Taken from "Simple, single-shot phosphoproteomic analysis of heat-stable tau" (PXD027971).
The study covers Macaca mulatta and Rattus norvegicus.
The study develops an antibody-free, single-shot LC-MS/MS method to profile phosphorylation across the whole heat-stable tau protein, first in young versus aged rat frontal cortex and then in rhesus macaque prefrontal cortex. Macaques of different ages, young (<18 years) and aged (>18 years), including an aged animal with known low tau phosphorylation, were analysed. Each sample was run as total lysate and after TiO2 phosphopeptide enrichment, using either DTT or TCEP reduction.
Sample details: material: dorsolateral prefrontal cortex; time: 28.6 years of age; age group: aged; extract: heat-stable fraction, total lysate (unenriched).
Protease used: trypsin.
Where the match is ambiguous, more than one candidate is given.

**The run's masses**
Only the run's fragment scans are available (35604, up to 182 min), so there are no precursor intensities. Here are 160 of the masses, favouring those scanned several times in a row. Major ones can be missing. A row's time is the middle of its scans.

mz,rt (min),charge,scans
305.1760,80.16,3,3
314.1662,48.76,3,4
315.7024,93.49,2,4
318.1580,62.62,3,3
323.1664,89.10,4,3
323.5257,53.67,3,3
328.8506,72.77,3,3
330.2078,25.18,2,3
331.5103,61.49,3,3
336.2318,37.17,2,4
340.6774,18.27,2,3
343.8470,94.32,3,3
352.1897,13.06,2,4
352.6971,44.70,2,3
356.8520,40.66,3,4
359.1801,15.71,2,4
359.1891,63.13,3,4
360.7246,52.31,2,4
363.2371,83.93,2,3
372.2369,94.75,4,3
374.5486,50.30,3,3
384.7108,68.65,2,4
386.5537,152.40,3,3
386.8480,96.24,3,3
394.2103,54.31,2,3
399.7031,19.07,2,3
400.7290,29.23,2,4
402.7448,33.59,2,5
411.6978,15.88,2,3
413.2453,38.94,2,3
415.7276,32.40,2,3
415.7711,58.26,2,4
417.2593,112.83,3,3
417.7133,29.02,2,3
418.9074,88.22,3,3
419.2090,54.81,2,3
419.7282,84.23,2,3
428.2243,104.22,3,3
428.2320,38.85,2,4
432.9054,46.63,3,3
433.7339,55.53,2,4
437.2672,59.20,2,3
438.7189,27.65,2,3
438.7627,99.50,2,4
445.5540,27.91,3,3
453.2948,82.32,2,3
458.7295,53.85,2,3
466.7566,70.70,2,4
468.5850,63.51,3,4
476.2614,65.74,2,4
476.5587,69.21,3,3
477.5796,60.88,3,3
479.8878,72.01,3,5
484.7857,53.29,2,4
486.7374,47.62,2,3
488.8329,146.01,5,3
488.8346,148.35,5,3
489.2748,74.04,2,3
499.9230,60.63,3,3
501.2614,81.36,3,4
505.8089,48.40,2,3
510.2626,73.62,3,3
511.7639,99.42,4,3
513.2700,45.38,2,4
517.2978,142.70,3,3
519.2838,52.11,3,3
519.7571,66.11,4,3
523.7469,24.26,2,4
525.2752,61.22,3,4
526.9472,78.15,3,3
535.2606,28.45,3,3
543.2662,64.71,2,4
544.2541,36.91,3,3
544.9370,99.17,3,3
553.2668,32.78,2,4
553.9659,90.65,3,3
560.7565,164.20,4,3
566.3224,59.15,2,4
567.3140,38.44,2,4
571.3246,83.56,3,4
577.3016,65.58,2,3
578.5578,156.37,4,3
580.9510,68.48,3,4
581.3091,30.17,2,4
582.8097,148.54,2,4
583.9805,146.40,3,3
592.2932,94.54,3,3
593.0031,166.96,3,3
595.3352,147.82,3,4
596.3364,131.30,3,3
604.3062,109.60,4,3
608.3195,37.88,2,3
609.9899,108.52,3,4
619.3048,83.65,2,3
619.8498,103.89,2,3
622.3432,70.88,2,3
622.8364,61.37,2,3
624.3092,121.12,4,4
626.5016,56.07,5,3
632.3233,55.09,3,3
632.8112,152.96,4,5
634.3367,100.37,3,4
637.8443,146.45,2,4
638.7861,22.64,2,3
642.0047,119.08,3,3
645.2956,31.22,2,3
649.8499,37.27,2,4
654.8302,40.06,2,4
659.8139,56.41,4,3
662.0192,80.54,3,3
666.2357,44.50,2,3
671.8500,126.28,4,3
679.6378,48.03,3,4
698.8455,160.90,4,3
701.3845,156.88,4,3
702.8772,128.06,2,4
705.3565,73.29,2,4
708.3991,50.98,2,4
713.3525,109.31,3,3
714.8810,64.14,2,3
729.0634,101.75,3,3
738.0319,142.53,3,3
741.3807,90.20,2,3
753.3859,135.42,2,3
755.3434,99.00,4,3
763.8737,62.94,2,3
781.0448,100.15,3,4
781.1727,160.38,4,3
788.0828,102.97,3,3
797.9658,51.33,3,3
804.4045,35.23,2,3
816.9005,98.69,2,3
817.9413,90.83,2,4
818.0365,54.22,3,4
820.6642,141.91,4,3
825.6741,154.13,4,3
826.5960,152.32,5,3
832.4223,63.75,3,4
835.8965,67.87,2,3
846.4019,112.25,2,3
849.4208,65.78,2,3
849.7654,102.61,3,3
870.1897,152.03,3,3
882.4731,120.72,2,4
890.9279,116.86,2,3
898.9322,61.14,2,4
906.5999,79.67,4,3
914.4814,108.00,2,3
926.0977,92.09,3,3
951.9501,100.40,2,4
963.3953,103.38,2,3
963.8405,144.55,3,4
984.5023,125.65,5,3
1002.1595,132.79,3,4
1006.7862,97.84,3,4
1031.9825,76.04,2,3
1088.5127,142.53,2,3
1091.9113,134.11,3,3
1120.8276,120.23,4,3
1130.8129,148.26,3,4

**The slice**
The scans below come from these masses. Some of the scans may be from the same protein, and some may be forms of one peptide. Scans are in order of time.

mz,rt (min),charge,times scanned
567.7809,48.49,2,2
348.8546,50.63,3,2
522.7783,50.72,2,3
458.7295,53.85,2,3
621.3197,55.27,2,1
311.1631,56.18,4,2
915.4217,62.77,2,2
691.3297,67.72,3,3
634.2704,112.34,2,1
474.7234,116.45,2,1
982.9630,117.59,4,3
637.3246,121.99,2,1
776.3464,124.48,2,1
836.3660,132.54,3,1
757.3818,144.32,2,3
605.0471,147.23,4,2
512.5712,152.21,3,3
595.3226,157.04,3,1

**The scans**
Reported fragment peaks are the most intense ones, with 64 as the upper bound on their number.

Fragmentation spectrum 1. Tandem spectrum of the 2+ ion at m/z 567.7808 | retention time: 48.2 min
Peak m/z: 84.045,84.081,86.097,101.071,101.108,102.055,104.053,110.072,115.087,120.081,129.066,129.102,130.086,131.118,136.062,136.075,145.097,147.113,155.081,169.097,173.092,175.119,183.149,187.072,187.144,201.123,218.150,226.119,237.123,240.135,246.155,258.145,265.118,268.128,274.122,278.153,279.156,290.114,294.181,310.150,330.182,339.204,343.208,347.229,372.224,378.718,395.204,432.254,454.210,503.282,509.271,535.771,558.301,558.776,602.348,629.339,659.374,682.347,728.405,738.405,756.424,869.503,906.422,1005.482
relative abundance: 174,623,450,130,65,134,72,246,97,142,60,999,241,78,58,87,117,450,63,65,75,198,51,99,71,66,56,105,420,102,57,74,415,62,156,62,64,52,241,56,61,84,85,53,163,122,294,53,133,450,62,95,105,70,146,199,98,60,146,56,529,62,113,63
Labelled peaks: none made
Peptide: not identified

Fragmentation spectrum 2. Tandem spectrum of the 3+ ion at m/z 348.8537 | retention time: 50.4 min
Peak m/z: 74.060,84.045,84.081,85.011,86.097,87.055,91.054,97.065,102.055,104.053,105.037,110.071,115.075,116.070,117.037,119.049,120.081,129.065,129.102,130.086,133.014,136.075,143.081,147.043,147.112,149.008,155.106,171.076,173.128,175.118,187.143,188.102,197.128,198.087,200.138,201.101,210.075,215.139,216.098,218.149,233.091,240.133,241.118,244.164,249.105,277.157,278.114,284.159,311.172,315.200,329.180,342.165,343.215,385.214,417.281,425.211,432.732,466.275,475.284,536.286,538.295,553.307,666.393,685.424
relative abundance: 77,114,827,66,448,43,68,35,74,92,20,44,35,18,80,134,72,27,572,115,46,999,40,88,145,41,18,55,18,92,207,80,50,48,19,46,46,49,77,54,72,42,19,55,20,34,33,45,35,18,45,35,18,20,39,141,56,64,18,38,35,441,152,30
Labelled peaks:
ion	m/z
y_1(2+)	74.060
immonium K-NH3	84.081
immonium L/I	86.097
immonium N	87.055
y_1-H2O	129.102
y_1-NH3	130.086
immonium Y	136.075
y_1	147.112
y_4(2+)	277.157
b_2	278.114
internal NTI-H2O	311.172
internal NTI	329.180
y_7-NH3(2+)	432.732
y_3	466.275
y_4-NH3	536.286
y_4	553.307
y_5	666.393
Peptide: YNTISYRK
P(correct): 99%

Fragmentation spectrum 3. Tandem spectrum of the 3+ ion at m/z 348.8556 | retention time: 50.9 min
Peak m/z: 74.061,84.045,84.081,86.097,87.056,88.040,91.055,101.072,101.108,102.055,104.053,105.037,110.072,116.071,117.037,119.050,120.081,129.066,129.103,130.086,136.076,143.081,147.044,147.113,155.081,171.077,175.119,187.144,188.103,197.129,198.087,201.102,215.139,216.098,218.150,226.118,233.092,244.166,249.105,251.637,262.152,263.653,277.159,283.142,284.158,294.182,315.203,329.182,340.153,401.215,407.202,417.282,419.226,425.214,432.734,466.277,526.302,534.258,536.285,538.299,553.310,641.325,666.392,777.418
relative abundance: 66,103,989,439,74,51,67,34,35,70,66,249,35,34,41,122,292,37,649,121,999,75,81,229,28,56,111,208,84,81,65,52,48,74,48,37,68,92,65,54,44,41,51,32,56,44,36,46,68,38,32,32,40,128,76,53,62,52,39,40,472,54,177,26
Same precursor as scan 2. Recurring here: scan 2's y_1, y_1(2+), y_3, y_4, y_4(2+) and y_5.
Labelled peaks:
ion	m/z
y_1(2+)	74.061
immonium K-NH3	84.081
immonium L/I	86.097
immonium N	87.056
immonium K	101.108
y_1-H2O	129.103
y_1-NH3	130.086
immonium Y	136.076
y_1	147.113
y_4(2+)	277.159
internal NTI	329.182
internal SYR	407.202
y_7-NH3(2+)	432.734
y_3	466.277
y_4-NH3	536.285
y_4	553.310
y_5	666.392
Peptide: YNTISYRK
P(correct): 98%

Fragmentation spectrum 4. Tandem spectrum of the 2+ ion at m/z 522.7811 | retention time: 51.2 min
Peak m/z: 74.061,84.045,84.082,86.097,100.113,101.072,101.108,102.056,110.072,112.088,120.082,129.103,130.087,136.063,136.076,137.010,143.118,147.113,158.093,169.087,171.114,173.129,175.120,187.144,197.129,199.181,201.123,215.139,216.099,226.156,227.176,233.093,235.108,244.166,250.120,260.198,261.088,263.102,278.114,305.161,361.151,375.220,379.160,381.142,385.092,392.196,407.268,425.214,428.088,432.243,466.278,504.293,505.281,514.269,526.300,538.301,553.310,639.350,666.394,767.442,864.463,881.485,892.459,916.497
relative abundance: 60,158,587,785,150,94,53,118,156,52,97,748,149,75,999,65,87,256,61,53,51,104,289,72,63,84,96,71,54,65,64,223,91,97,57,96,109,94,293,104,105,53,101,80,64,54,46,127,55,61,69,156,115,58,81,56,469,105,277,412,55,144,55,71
Same neutral mass as scan 3, at another charge and at about the same time. Shared peaks include that scan's y_1, y_3, y_4 and y_5.
Labelled peaks:
ion	m/z
immonium T	74.061
immonium K-NH3	84.082
immonium L/I	86.097
immonium K	101.108
immonium R-NH3	112.088
y_1-H2O	129.103
y_1-NH3	130.087
immonium Y	136.076
y_1	147.113
internal IS-CO	173.129
internal TI-CO	187.144
internal TI-H2O	197.129
internal IS	201.123
internal TI	215.139
internal NT	216.099
a_2	250.120
b_2-NH3	261.088
b_2	278.114
b_3-H2O	361.151
y_6-H2O(2+)	375.220
b_3	379.160
y_7-H2O(2+)	432.243
y_3	466.278
parent-NH3(2+)	514.269
y_4	553.310
y_5	666.394
y_6	767.442
y_7-NH3	864.463
y_7	881.485
Peptide: YNTISYRK
P(correct): 90%

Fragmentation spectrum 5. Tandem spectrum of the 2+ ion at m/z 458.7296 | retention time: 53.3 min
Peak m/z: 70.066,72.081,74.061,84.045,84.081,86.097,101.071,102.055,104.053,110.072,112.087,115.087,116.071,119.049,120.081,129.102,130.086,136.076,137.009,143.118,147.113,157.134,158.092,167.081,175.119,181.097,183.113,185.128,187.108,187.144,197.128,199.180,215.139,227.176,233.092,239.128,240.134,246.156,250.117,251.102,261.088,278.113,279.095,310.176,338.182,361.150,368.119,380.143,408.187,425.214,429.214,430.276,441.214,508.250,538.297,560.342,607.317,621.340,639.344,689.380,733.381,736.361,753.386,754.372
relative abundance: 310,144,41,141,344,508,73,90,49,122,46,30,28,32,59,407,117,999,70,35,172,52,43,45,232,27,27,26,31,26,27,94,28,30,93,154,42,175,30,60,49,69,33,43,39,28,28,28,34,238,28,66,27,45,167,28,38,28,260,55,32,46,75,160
Relative to scan 2, this peptide measures about 128.09 Da lighter. Recurring here: scan 2's b_2. Shifted by that mass: scan 2's y_3 to 338.182 (y_2 here), y_4 to 425.214 (y_3 here), y_5 to 538.297 (y_4 here).
Labelled peaks:
ion	m/z
immonium T	74.061
immonium L/I	86.097
immonium R-NH3	112.087
immonium Y	136.076
y_1-NH3	158.092
y_1	175.119
internal TI-CO	187.144
internal TI-H2O	197.128
internal TI	215.139
internal SY-H2O	233.092
a_2	250.117
internal SY	251.102
b_2-NH3	261.088
b_2	278.113
y_2	338.182
b_3-H2O	361.150
y_3-NH3	408.187
y_3	425.214
y_4	538.297
y_5-H2O	621.340
y_5	639.344
y_6-NH3	736.361
y_6	753.386
Peptide: YNTISYR
P(correct): 99%

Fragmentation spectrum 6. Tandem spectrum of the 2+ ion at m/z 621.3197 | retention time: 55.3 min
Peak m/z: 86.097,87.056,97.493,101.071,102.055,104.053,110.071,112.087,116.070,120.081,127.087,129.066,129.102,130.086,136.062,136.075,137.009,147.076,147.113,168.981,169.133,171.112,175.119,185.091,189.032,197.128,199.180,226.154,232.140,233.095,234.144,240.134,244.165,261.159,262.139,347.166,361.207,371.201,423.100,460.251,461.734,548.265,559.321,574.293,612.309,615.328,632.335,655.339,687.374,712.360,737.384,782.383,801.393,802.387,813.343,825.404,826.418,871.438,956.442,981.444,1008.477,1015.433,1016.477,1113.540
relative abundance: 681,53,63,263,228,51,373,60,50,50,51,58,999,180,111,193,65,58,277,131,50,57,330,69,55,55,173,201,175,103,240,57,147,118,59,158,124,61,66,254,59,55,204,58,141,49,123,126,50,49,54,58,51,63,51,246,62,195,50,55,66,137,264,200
Labelled peaks:
ion	m/z
immonium L/I	86.097
immonium Q	101.071
immonium M	104.053
immonium H	110.071
y_1-H2O	129.102
y_1-NH3	130.086
y_1	147.113
b_2	226.154
y_2	234.144
y_3	371.201
b_10(2+)	548.265
parent-H2O(2+)	612.309
y_5	615.328
y_7	801.393
b_8	871.438
b_9	1008.477
y_9	1016.477
y_10	1113.540
Peptide: KPSQADMLHSK
P(correct): 99%

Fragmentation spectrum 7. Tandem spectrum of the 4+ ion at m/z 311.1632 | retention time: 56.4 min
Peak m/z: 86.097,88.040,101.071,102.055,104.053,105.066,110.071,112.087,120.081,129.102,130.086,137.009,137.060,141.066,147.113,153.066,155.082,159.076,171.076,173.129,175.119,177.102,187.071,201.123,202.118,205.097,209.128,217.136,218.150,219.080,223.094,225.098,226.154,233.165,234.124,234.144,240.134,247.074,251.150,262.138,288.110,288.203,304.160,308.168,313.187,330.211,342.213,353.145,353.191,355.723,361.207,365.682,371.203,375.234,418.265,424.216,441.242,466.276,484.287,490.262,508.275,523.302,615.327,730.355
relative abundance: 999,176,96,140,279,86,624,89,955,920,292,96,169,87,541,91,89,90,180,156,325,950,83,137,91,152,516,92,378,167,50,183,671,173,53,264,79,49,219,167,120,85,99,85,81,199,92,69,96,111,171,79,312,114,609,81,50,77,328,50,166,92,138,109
Same neutral mass as scan 6, in a different charge state. Shared peaks include scan 6's b_2, y_1, y_2, y_3 and y_5.
Labelled peaks:
ion	m/z
immonium L/I	86.097
immonium D	88.040
immonium Q	101.071
immonium M	104.053
b_2-NH3(2+)	105.066
immonium H	110.071
y_1-H2O	129.102
y_1-NH3	130.086
y_1	147.113
internal AD-CO	159.076
y_3-H2O(2+)	177.102
internal AD	187.071
b_2-NH3	209.128
internal DM-CO	219.080
internal HS	225.098
b_2	226.154
y_2	234.144
internal DM	247.074
internal LH	251.150
y_5(2+)	308.168
b_3	313.187
y_3-H2O	353.191
y_6(2+)	365.682
y_3	371.203
b_4-NH3	424.216
b_4	441.242
y_4-H2O	466.276
y_4	484.287
y_5	615.327
y_6	730.355
Peptide: KPSQADMLHSK
P(correct): 99%

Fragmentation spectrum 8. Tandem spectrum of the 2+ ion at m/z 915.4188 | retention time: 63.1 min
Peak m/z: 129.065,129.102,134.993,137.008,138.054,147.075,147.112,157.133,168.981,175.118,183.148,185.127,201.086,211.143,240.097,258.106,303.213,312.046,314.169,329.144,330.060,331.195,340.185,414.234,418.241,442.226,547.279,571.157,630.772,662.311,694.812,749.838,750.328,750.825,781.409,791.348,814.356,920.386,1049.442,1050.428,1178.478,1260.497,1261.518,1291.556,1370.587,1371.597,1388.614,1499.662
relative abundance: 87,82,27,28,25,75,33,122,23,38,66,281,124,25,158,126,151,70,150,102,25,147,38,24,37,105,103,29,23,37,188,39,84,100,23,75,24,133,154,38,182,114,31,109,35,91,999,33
Labelled peaks:
ion	m/z
y_1-H2O	129.102
y_1	147.112
a_2	157.133
internal PL-CO	183.148
b_2	185.127
internal AE	201.086
internal PL	211.143
internal EQ-H2O	240.097
internal EQ	258.106
y_2	303.213
b_3	314.169
internal AEQ	329.144
internal PLE	340.185
a_4	414.234
y_3	418.241
b_4	442.226
y_4	547.279
y_5	662.311
y_11(2+)	694.812
y_12-H2O(2+)	749.838
y_12-NH3(2+)	750.328
y_12-NH3(2+) iso1	750.825
b_7	781.409
y_6	791.348
y_13-H2O(2+)	814.356
y_7	920.386
y_8	1049.442
y_9	1178.478
y_10	1291.556
y_11-H2O	1370.587
y_11-NH3	1371.597
y_11	1388.614
y_12-NH3	1499.662
Peptide: IAEQPLEEEEDEDRK
P(correct): 90%

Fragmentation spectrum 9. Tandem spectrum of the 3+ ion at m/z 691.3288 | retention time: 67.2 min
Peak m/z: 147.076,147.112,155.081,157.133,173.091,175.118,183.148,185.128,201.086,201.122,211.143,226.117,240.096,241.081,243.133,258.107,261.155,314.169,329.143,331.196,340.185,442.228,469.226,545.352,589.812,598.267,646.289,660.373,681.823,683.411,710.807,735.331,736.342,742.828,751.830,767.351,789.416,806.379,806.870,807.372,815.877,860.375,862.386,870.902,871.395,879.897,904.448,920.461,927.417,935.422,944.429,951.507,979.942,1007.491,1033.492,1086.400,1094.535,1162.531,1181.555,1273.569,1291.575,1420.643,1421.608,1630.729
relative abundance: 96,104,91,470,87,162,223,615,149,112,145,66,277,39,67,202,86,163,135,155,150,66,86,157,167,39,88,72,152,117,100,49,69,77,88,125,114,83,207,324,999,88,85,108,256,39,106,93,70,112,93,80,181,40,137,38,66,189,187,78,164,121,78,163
Against scan 8, the neutral mass is about 242.14 Da heavier. The peaks in common include that scan's b_2, b_3, b_4 and y_1. Shifted by that mass: that scan's y_2 to 545.352 (y_4 here), y_3 to 660.373 (y_5 here), y_4 to 789.416 (y_6 here), y_5 to 904.448 (y_7 here), y_6 to 1033.492 (y_8 here).
Labelled peaks:
ion	m/z
y_1	147.112
a_2	157.133
internal AE-CO	173.091
internal PL-CO	183.148
b_2	185.128
internal AE	201.086
internal PL	211.143
internal QP	226.117
internal EQ-H2O	240.096
internal LE	243.133
internal EQ	258.107
y_2	261.155
b_3	314.169
internal AEQ	329.143
internal PLE	340.185
b_4	442.228
internal PLEE	469.226
y_4	545.352
internal PLEEE	598.267
y_10(2+)	646.289
y_5	660.373
y_11(2+)	710.807
y_12(2+)	767.351
y_6	789.416
y_13-H2O(2+)	806.870
y_13-NH3(2+)	807.372
y_13(2+)	815.877
y_14-H2O(2+)	870.902
y_14-NH3(2+)	871.395
y_14(2+)	879.897
y_7	904.448
y_15-H2O(2+)	935.422
y_15(2+)	944.429
y_16(2+)	979.942
y_8	1033.492
y_9	1162.531
y_10-H2O	1273.569
y_10	1291.575
y_13	1630.729
Peptide: IAEQPLEEEEDEDRKNK
P(correct): 99%

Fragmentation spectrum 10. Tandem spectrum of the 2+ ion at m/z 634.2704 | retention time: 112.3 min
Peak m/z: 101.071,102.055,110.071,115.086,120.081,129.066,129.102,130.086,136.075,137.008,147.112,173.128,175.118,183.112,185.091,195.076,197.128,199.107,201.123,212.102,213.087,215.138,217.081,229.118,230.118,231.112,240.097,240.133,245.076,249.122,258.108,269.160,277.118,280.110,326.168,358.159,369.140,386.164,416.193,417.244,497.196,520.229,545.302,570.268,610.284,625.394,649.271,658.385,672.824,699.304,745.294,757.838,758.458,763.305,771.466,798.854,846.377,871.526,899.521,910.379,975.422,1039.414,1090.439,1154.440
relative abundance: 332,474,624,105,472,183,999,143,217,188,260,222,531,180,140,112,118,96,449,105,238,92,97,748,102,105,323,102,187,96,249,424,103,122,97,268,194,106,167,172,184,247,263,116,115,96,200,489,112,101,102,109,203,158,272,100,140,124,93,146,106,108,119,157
Labelled peaks:
ion	m/z
immonium E	102.055
immonium H	110.071
immonium F	120.081
a_2	201.123
b_2	229.118
y_2	269.160
b_3	358.159
y_3	416.193
y_5-CH4SO	570.268
y_6-H2O	745.294
y_6	763.305
y_7-CH4SO	846.377
y_7	910.379
y_8-CH4SO	975.422
y_8	1039.414
y_9-CH4SO	1090.439
y_9	1154.440
Peptide: IDEFESMM[Oxidation]HL
P(correct): 95%

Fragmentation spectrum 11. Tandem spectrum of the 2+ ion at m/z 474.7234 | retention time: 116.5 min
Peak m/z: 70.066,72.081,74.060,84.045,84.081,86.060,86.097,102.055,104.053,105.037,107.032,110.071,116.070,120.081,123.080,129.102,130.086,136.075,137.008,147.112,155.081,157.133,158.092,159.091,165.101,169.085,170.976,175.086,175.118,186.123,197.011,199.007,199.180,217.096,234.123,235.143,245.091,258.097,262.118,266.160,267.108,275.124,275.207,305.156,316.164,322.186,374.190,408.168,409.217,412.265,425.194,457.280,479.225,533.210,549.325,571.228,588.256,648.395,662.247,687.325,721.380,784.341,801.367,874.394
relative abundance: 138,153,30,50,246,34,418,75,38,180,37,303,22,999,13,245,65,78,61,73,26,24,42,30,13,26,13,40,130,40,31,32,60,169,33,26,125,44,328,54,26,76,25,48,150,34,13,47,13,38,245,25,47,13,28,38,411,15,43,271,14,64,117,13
Labelled peaks:
ion	m/z
immonium V	72.081
immonium F	120.081
immonium Y	136.075
y_1-NH3	158.092
y_1	175.118
a_2	234.123
b_2-NH3	245.091
b_2	262.118
y_2-NH3	305.156
y_2	322.186
y_3-NH3	408.168
y_3	425.194
y_4-NH3	571.228
y_4	588.256
y_5	687.325
y_6-NH3	784.341
y_6	801.367
Peptide: FNVYCFR
P(correct): 99%

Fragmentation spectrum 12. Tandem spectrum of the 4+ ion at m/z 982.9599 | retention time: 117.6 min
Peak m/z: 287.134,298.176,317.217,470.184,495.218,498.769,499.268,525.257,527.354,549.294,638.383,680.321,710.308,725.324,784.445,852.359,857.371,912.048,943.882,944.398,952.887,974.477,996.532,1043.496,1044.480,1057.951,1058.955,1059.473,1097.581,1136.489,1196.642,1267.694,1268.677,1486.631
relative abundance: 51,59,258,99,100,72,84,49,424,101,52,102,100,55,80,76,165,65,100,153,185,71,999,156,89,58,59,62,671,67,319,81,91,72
Labelled peaks:
ion	m/z
internal SQA	287.134
internal SPL	298.176
y_3	317.217
internal PDEQ	470.184
b_4	495.218
y_9(2+)	498.769
y_9(2+) iso1	499.268
y_5	527.354
y_10(2+)	549.294
y_6-NH3	638.383
internal PDEQPI	680.321
b_6	710.308
y_7	784.445
b_7	857.371
b_17-H2O(2+)	943.882
b_17(2+)	952.887
y_9	996.532
b_19(2+)	1057.951
y_10	1097.581
b_21-NH3(2+)	1136.489
y_11	1196.642
y_12	1267.694
b_13	1486.631
Peptide: HEEVSQFKEEGDASEDSPLSSASSQAVTPDEQPILGK
P(correct): 90%

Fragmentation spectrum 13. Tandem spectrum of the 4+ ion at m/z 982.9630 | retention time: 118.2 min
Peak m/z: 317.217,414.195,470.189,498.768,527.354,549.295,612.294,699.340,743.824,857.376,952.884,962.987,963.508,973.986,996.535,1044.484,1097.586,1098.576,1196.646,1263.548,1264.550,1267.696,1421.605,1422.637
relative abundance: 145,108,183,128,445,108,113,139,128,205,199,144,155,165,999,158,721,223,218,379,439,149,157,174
The same precursor as scan 12. Recurring here: that scan's y_3, y_5, y_9, y_9(2+), y_10, y_10(2+), y_11 and y_12.
Labelled peaks:
ion	m/z
y_3	317.217
internal PDEQ	470.189
y_9(2+)	498.768
y_5	527.354
y_10(2+)	549.295
b_13(2+)	743.824
b_7	857.376
b_17(2+)	952.884
y_9	996.535
y_10	1097.586
y_11	1196.646
y_12	1267.696
Peptide: HEEVSQFKEEGDASEDSPLSSASSQAVTPDEQPILGK
P(correct): 90%

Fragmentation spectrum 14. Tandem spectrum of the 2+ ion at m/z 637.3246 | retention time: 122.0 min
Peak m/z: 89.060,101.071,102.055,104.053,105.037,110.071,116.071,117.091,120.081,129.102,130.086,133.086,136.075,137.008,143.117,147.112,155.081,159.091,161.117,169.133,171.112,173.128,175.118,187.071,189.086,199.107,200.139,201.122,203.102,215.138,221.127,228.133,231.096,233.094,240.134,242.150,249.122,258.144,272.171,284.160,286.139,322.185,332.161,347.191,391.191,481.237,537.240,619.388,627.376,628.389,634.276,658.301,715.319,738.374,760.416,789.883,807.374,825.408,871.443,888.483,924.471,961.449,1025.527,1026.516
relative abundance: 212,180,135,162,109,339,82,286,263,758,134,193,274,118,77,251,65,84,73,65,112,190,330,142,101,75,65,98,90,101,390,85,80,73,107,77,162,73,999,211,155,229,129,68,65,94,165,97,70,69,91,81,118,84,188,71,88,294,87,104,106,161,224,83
Labelled peaks:
ion	m/z
immonium F	120.081
y_1	175.118
a_2	221.127
b_2	249.122
y_2	322.185
b_3-H2O	332.161
y_6	738.374
y_7	825.408
y_8	924.471
y_9	1025.527
Peptide: TFTVSSTLDFR
P(correct): 99%

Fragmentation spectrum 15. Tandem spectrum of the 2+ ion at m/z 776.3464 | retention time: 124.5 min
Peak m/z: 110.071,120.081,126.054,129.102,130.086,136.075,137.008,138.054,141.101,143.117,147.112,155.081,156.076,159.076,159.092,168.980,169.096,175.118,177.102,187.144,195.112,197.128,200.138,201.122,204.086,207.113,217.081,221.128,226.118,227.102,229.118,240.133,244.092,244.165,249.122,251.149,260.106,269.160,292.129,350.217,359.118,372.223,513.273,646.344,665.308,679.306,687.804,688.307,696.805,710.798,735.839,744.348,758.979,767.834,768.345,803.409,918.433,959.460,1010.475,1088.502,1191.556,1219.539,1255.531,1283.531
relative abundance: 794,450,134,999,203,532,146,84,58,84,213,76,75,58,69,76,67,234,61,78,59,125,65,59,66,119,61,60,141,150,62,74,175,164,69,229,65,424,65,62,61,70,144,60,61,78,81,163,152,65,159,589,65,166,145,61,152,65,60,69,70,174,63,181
Labelled peaks:
ion	m/z
immonium H	110.071
immonium F	120.081
y_2-H2O	251.149
y_2	269.160
b_4	513.273
b_11(2+)	710.798
parent-CH4SO(2+)	744.348
parent-NH3(2+)	767.834
b_7	918.433
b_10-CH4SO	1219.539
a_10	1255.531
b_10	1283.531
Peptide: QRIDEFESM[Oxidation]MHL
P(correct): 60%
Alternatives: QRIDEFESMM[Oxidation]HL - 25%
The site of the modification is ambiguous.

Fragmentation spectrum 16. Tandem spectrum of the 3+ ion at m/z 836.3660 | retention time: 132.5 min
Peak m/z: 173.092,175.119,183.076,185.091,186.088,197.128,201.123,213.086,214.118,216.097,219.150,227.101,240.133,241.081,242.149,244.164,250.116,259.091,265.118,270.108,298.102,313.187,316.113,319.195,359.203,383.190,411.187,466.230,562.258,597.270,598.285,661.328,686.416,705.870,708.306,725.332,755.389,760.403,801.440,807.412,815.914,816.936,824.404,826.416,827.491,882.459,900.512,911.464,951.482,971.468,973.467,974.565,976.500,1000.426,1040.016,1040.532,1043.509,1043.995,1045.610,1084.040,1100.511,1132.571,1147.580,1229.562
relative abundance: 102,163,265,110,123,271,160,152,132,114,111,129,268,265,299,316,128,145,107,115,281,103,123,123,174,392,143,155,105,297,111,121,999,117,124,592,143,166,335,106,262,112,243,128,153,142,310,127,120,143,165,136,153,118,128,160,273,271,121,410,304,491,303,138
Labelled peaks: none made
Peptide: unknown

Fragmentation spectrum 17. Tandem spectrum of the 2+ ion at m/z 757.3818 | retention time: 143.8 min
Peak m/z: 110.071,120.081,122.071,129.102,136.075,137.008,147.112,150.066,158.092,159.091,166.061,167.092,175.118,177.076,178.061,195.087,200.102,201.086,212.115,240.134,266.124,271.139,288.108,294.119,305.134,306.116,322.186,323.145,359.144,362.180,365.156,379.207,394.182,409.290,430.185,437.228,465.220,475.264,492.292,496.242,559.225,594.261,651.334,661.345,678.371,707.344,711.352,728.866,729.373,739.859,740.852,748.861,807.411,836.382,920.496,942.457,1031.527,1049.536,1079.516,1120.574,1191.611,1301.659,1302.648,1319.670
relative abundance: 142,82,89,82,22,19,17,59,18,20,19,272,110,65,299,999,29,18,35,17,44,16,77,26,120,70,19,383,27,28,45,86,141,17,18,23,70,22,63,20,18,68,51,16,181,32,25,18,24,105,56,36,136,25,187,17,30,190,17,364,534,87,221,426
Labelled peaks:
ion	m/z
immonium H	110.071
immonium F	120.081
y_1-NH3	158.092
immonium W	159.091
a_2	167.092
y_1	175.118
b_2-H2O	177.076
b_2	195.087
internal QA	200.102
internal AE	201.086
internal HQ	266.124
internal QAA	271.139
b_3-H2O	305.134
b_3-NH3	306.116
y_2	322.186
b_3	323.145
y_3-NH3	362.180
y_3	379.207
b_4	394.182
b_5	465.220
y_4-NH3	475.264
y_4	492.292
b_6	594.261
y_11-H2O(2+)	651.334
y_5-NH3	661.345
y_5	678.371
b_7	707.344
y_12(2+)	728.866
y_12(2+) iso1	729.373
parent-NH3(2+)	748.861
y_6	807.411
b_8	836.382
y_7	920.496
y_8-H2O	1031.527
y_8	1049.536
y_9	1120.574
y_10	1191.611
y_11-H2O	1301.659
y_11-NH3	1302.648
y_11	1319.670
Peptide: GHQAAEIEWLGFR
P(correct): 99%

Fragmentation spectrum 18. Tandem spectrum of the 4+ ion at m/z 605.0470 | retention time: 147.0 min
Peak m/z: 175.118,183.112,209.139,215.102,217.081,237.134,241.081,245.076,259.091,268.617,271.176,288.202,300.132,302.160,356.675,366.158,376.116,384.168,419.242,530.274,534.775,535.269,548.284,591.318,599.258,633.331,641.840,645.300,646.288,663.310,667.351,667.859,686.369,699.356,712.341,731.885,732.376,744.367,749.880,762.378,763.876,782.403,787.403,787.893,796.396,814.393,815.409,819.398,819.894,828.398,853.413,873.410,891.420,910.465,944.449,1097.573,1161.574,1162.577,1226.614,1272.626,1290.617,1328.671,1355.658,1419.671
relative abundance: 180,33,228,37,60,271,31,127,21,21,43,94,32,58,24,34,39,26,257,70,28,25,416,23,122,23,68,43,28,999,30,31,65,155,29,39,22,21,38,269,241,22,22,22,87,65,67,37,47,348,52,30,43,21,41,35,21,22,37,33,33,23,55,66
Labelled peaks: none made
Peptide: no confident match

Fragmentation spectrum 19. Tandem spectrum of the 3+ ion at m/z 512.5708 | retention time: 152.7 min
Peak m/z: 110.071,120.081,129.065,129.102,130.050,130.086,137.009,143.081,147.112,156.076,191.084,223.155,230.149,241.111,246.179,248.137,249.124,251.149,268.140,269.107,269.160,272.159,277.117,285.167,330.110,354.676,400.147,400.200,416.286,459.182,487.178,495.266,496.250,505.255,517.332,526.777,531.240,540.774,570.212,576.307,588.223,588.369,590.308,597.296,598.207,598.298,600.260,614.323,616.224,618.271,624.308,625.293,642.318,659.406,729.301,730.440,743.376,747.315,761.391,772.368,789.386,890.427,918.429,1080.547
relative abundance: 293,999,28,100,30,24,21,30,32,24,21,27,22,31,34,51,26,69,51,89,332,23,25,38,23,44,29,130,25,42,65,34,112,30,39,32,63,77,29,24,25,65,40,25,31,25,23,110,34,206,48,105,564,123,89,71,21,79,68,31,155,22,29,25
Labelled peaks:
ion	m/z
immonium H	110.071
immonium F	120.081
internal MH-CO	241.111
b_4-H2O(2+)	248.137
internal EF-CO	249.124
y_2-H2O	251.149
b_2-NH3	268.140
internal MH	269.107
y_2	269.160
internal EF	277.117
b_2	285.167
internal MMH	400.147
y_3	400.200
internal SMMH	487.178
b_4-H2O	495.266
b_4-NH3	496.250
y_4	531.240
y_5-H2O	600.260
a_5	614.323
y_5	618.271
b_5-H2O	624.308
b_5-NH3	625.293
b_5	642.318
y_6-H2O	729.301
y_6	747.315
a_6	761.391
b_6	789.386
b_7	918.429
Peptide: QRIDEFESMMHL
P(correct): 99%
Further peaks fit a co-eluting peptide: TKEQASHLGGAVFSGAGNIAAATGLVK [z=5] - y_1 147.112, b_2 230.149, y_2 246.179, y_4 416.286, y_5 517.332, y_6 588.369, y_7 659.406, y_8 730.440, b_11 1080.547

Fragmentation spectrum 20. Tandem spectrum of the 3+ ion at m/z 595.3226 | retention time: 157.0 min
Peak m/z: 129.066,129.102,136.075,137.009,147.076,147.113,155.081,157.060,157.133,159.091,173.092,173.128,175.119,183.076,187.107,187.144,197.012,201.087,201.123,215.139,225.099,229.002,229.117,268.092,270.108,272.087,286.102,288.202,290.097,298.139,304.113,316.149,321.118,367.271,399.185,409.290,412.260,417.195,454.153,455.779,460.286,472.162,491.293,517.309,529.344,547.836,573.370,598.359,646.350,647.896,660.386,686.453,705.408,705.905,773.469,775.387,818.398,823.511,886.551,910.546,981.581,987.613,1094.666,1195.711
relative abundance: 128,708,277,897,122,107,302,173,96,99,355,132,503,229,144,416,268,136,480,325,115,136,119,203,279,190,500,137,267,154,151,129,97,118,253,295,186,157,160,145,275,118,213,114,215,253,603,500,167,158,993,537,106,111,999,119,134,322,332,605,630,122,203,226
Labelled peaks:
ion	m/z
a_2	173.092
y_1	175.119
b_2-H2O	183.076
b_2	201.087
b_3-H2O	270.108
internal SSD-H2O	272.087
y_2	288.202
internal SSD	290.097
internal DVT-H2O	298.139
internal DVT	316.149
y_7(2+)	412.260
y_8(2+)	455.779
y_4	460.286
b_5-H2O	472.162
y_9(2+)	491.293
y_10(2+)	547.836
y_5	573.370
y_11(2+)	598.359
y_12(2+)	647.896
y_6	686.453
y_13(2+)	705.408
y_13(2+) iso1	705.905
y_7	823.511
y_8	910.546
y_9	981.581
y_10	1094.666
y_11	1195.711
Peptide: EASSDVTLASHILTALR
P(correct): 99%

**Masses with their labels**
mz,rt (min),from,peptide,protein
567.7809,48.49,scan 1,unlabelled,-
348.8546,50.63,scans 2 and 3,YNTISYRK,ERMN
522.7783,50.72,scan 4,YNTISYRK,ERMN
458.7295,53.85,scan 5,YNTISYR,ERMN
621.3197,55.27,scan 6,KPSQADMLHSK,ERMN
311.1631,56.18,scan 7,KPSQADMLHSK,ERMN
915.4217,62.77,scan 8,IAEQPLEEEEDEDRK,ERMN
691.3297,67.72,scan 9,IAEQPLEEEEDEDRKNK,ERMN
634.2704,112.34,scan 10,IDEFESMM[Oxidation]HL,ERMN
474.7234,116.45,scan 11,FNVYCFR,BCAN
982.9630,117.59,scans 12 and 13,HEEVSQFKEEGDASEDSPLSSASSQAVTPDEQPILGK,ERMN
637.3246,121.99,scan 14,TFTVSSTLDFR,Cadm2
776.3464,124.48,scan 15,QRIDEFESM[Oxidation]MHL (site uncertain),ERMN
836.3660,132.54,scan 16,unlabelled,-
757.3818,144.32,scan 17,GHQAAEIEWLGFR,ERMN
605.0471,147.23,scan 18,unlabelled,-
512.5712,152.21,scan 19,QRIDEFESMMHL,ERMN
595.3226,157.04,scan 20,EASSDVTLASHILTALR,DFFA

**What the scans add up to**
- Scans 2, 3, 4, 5, 6, 7, 8, 9, 10, 12, 13, 15, 17 and 19: 9 peptides of Ermin (ERMN, A0A1D5Q5I2). These scans cover residues 169-209, 246-282, 294-301 and 309-320 of its 320 residues.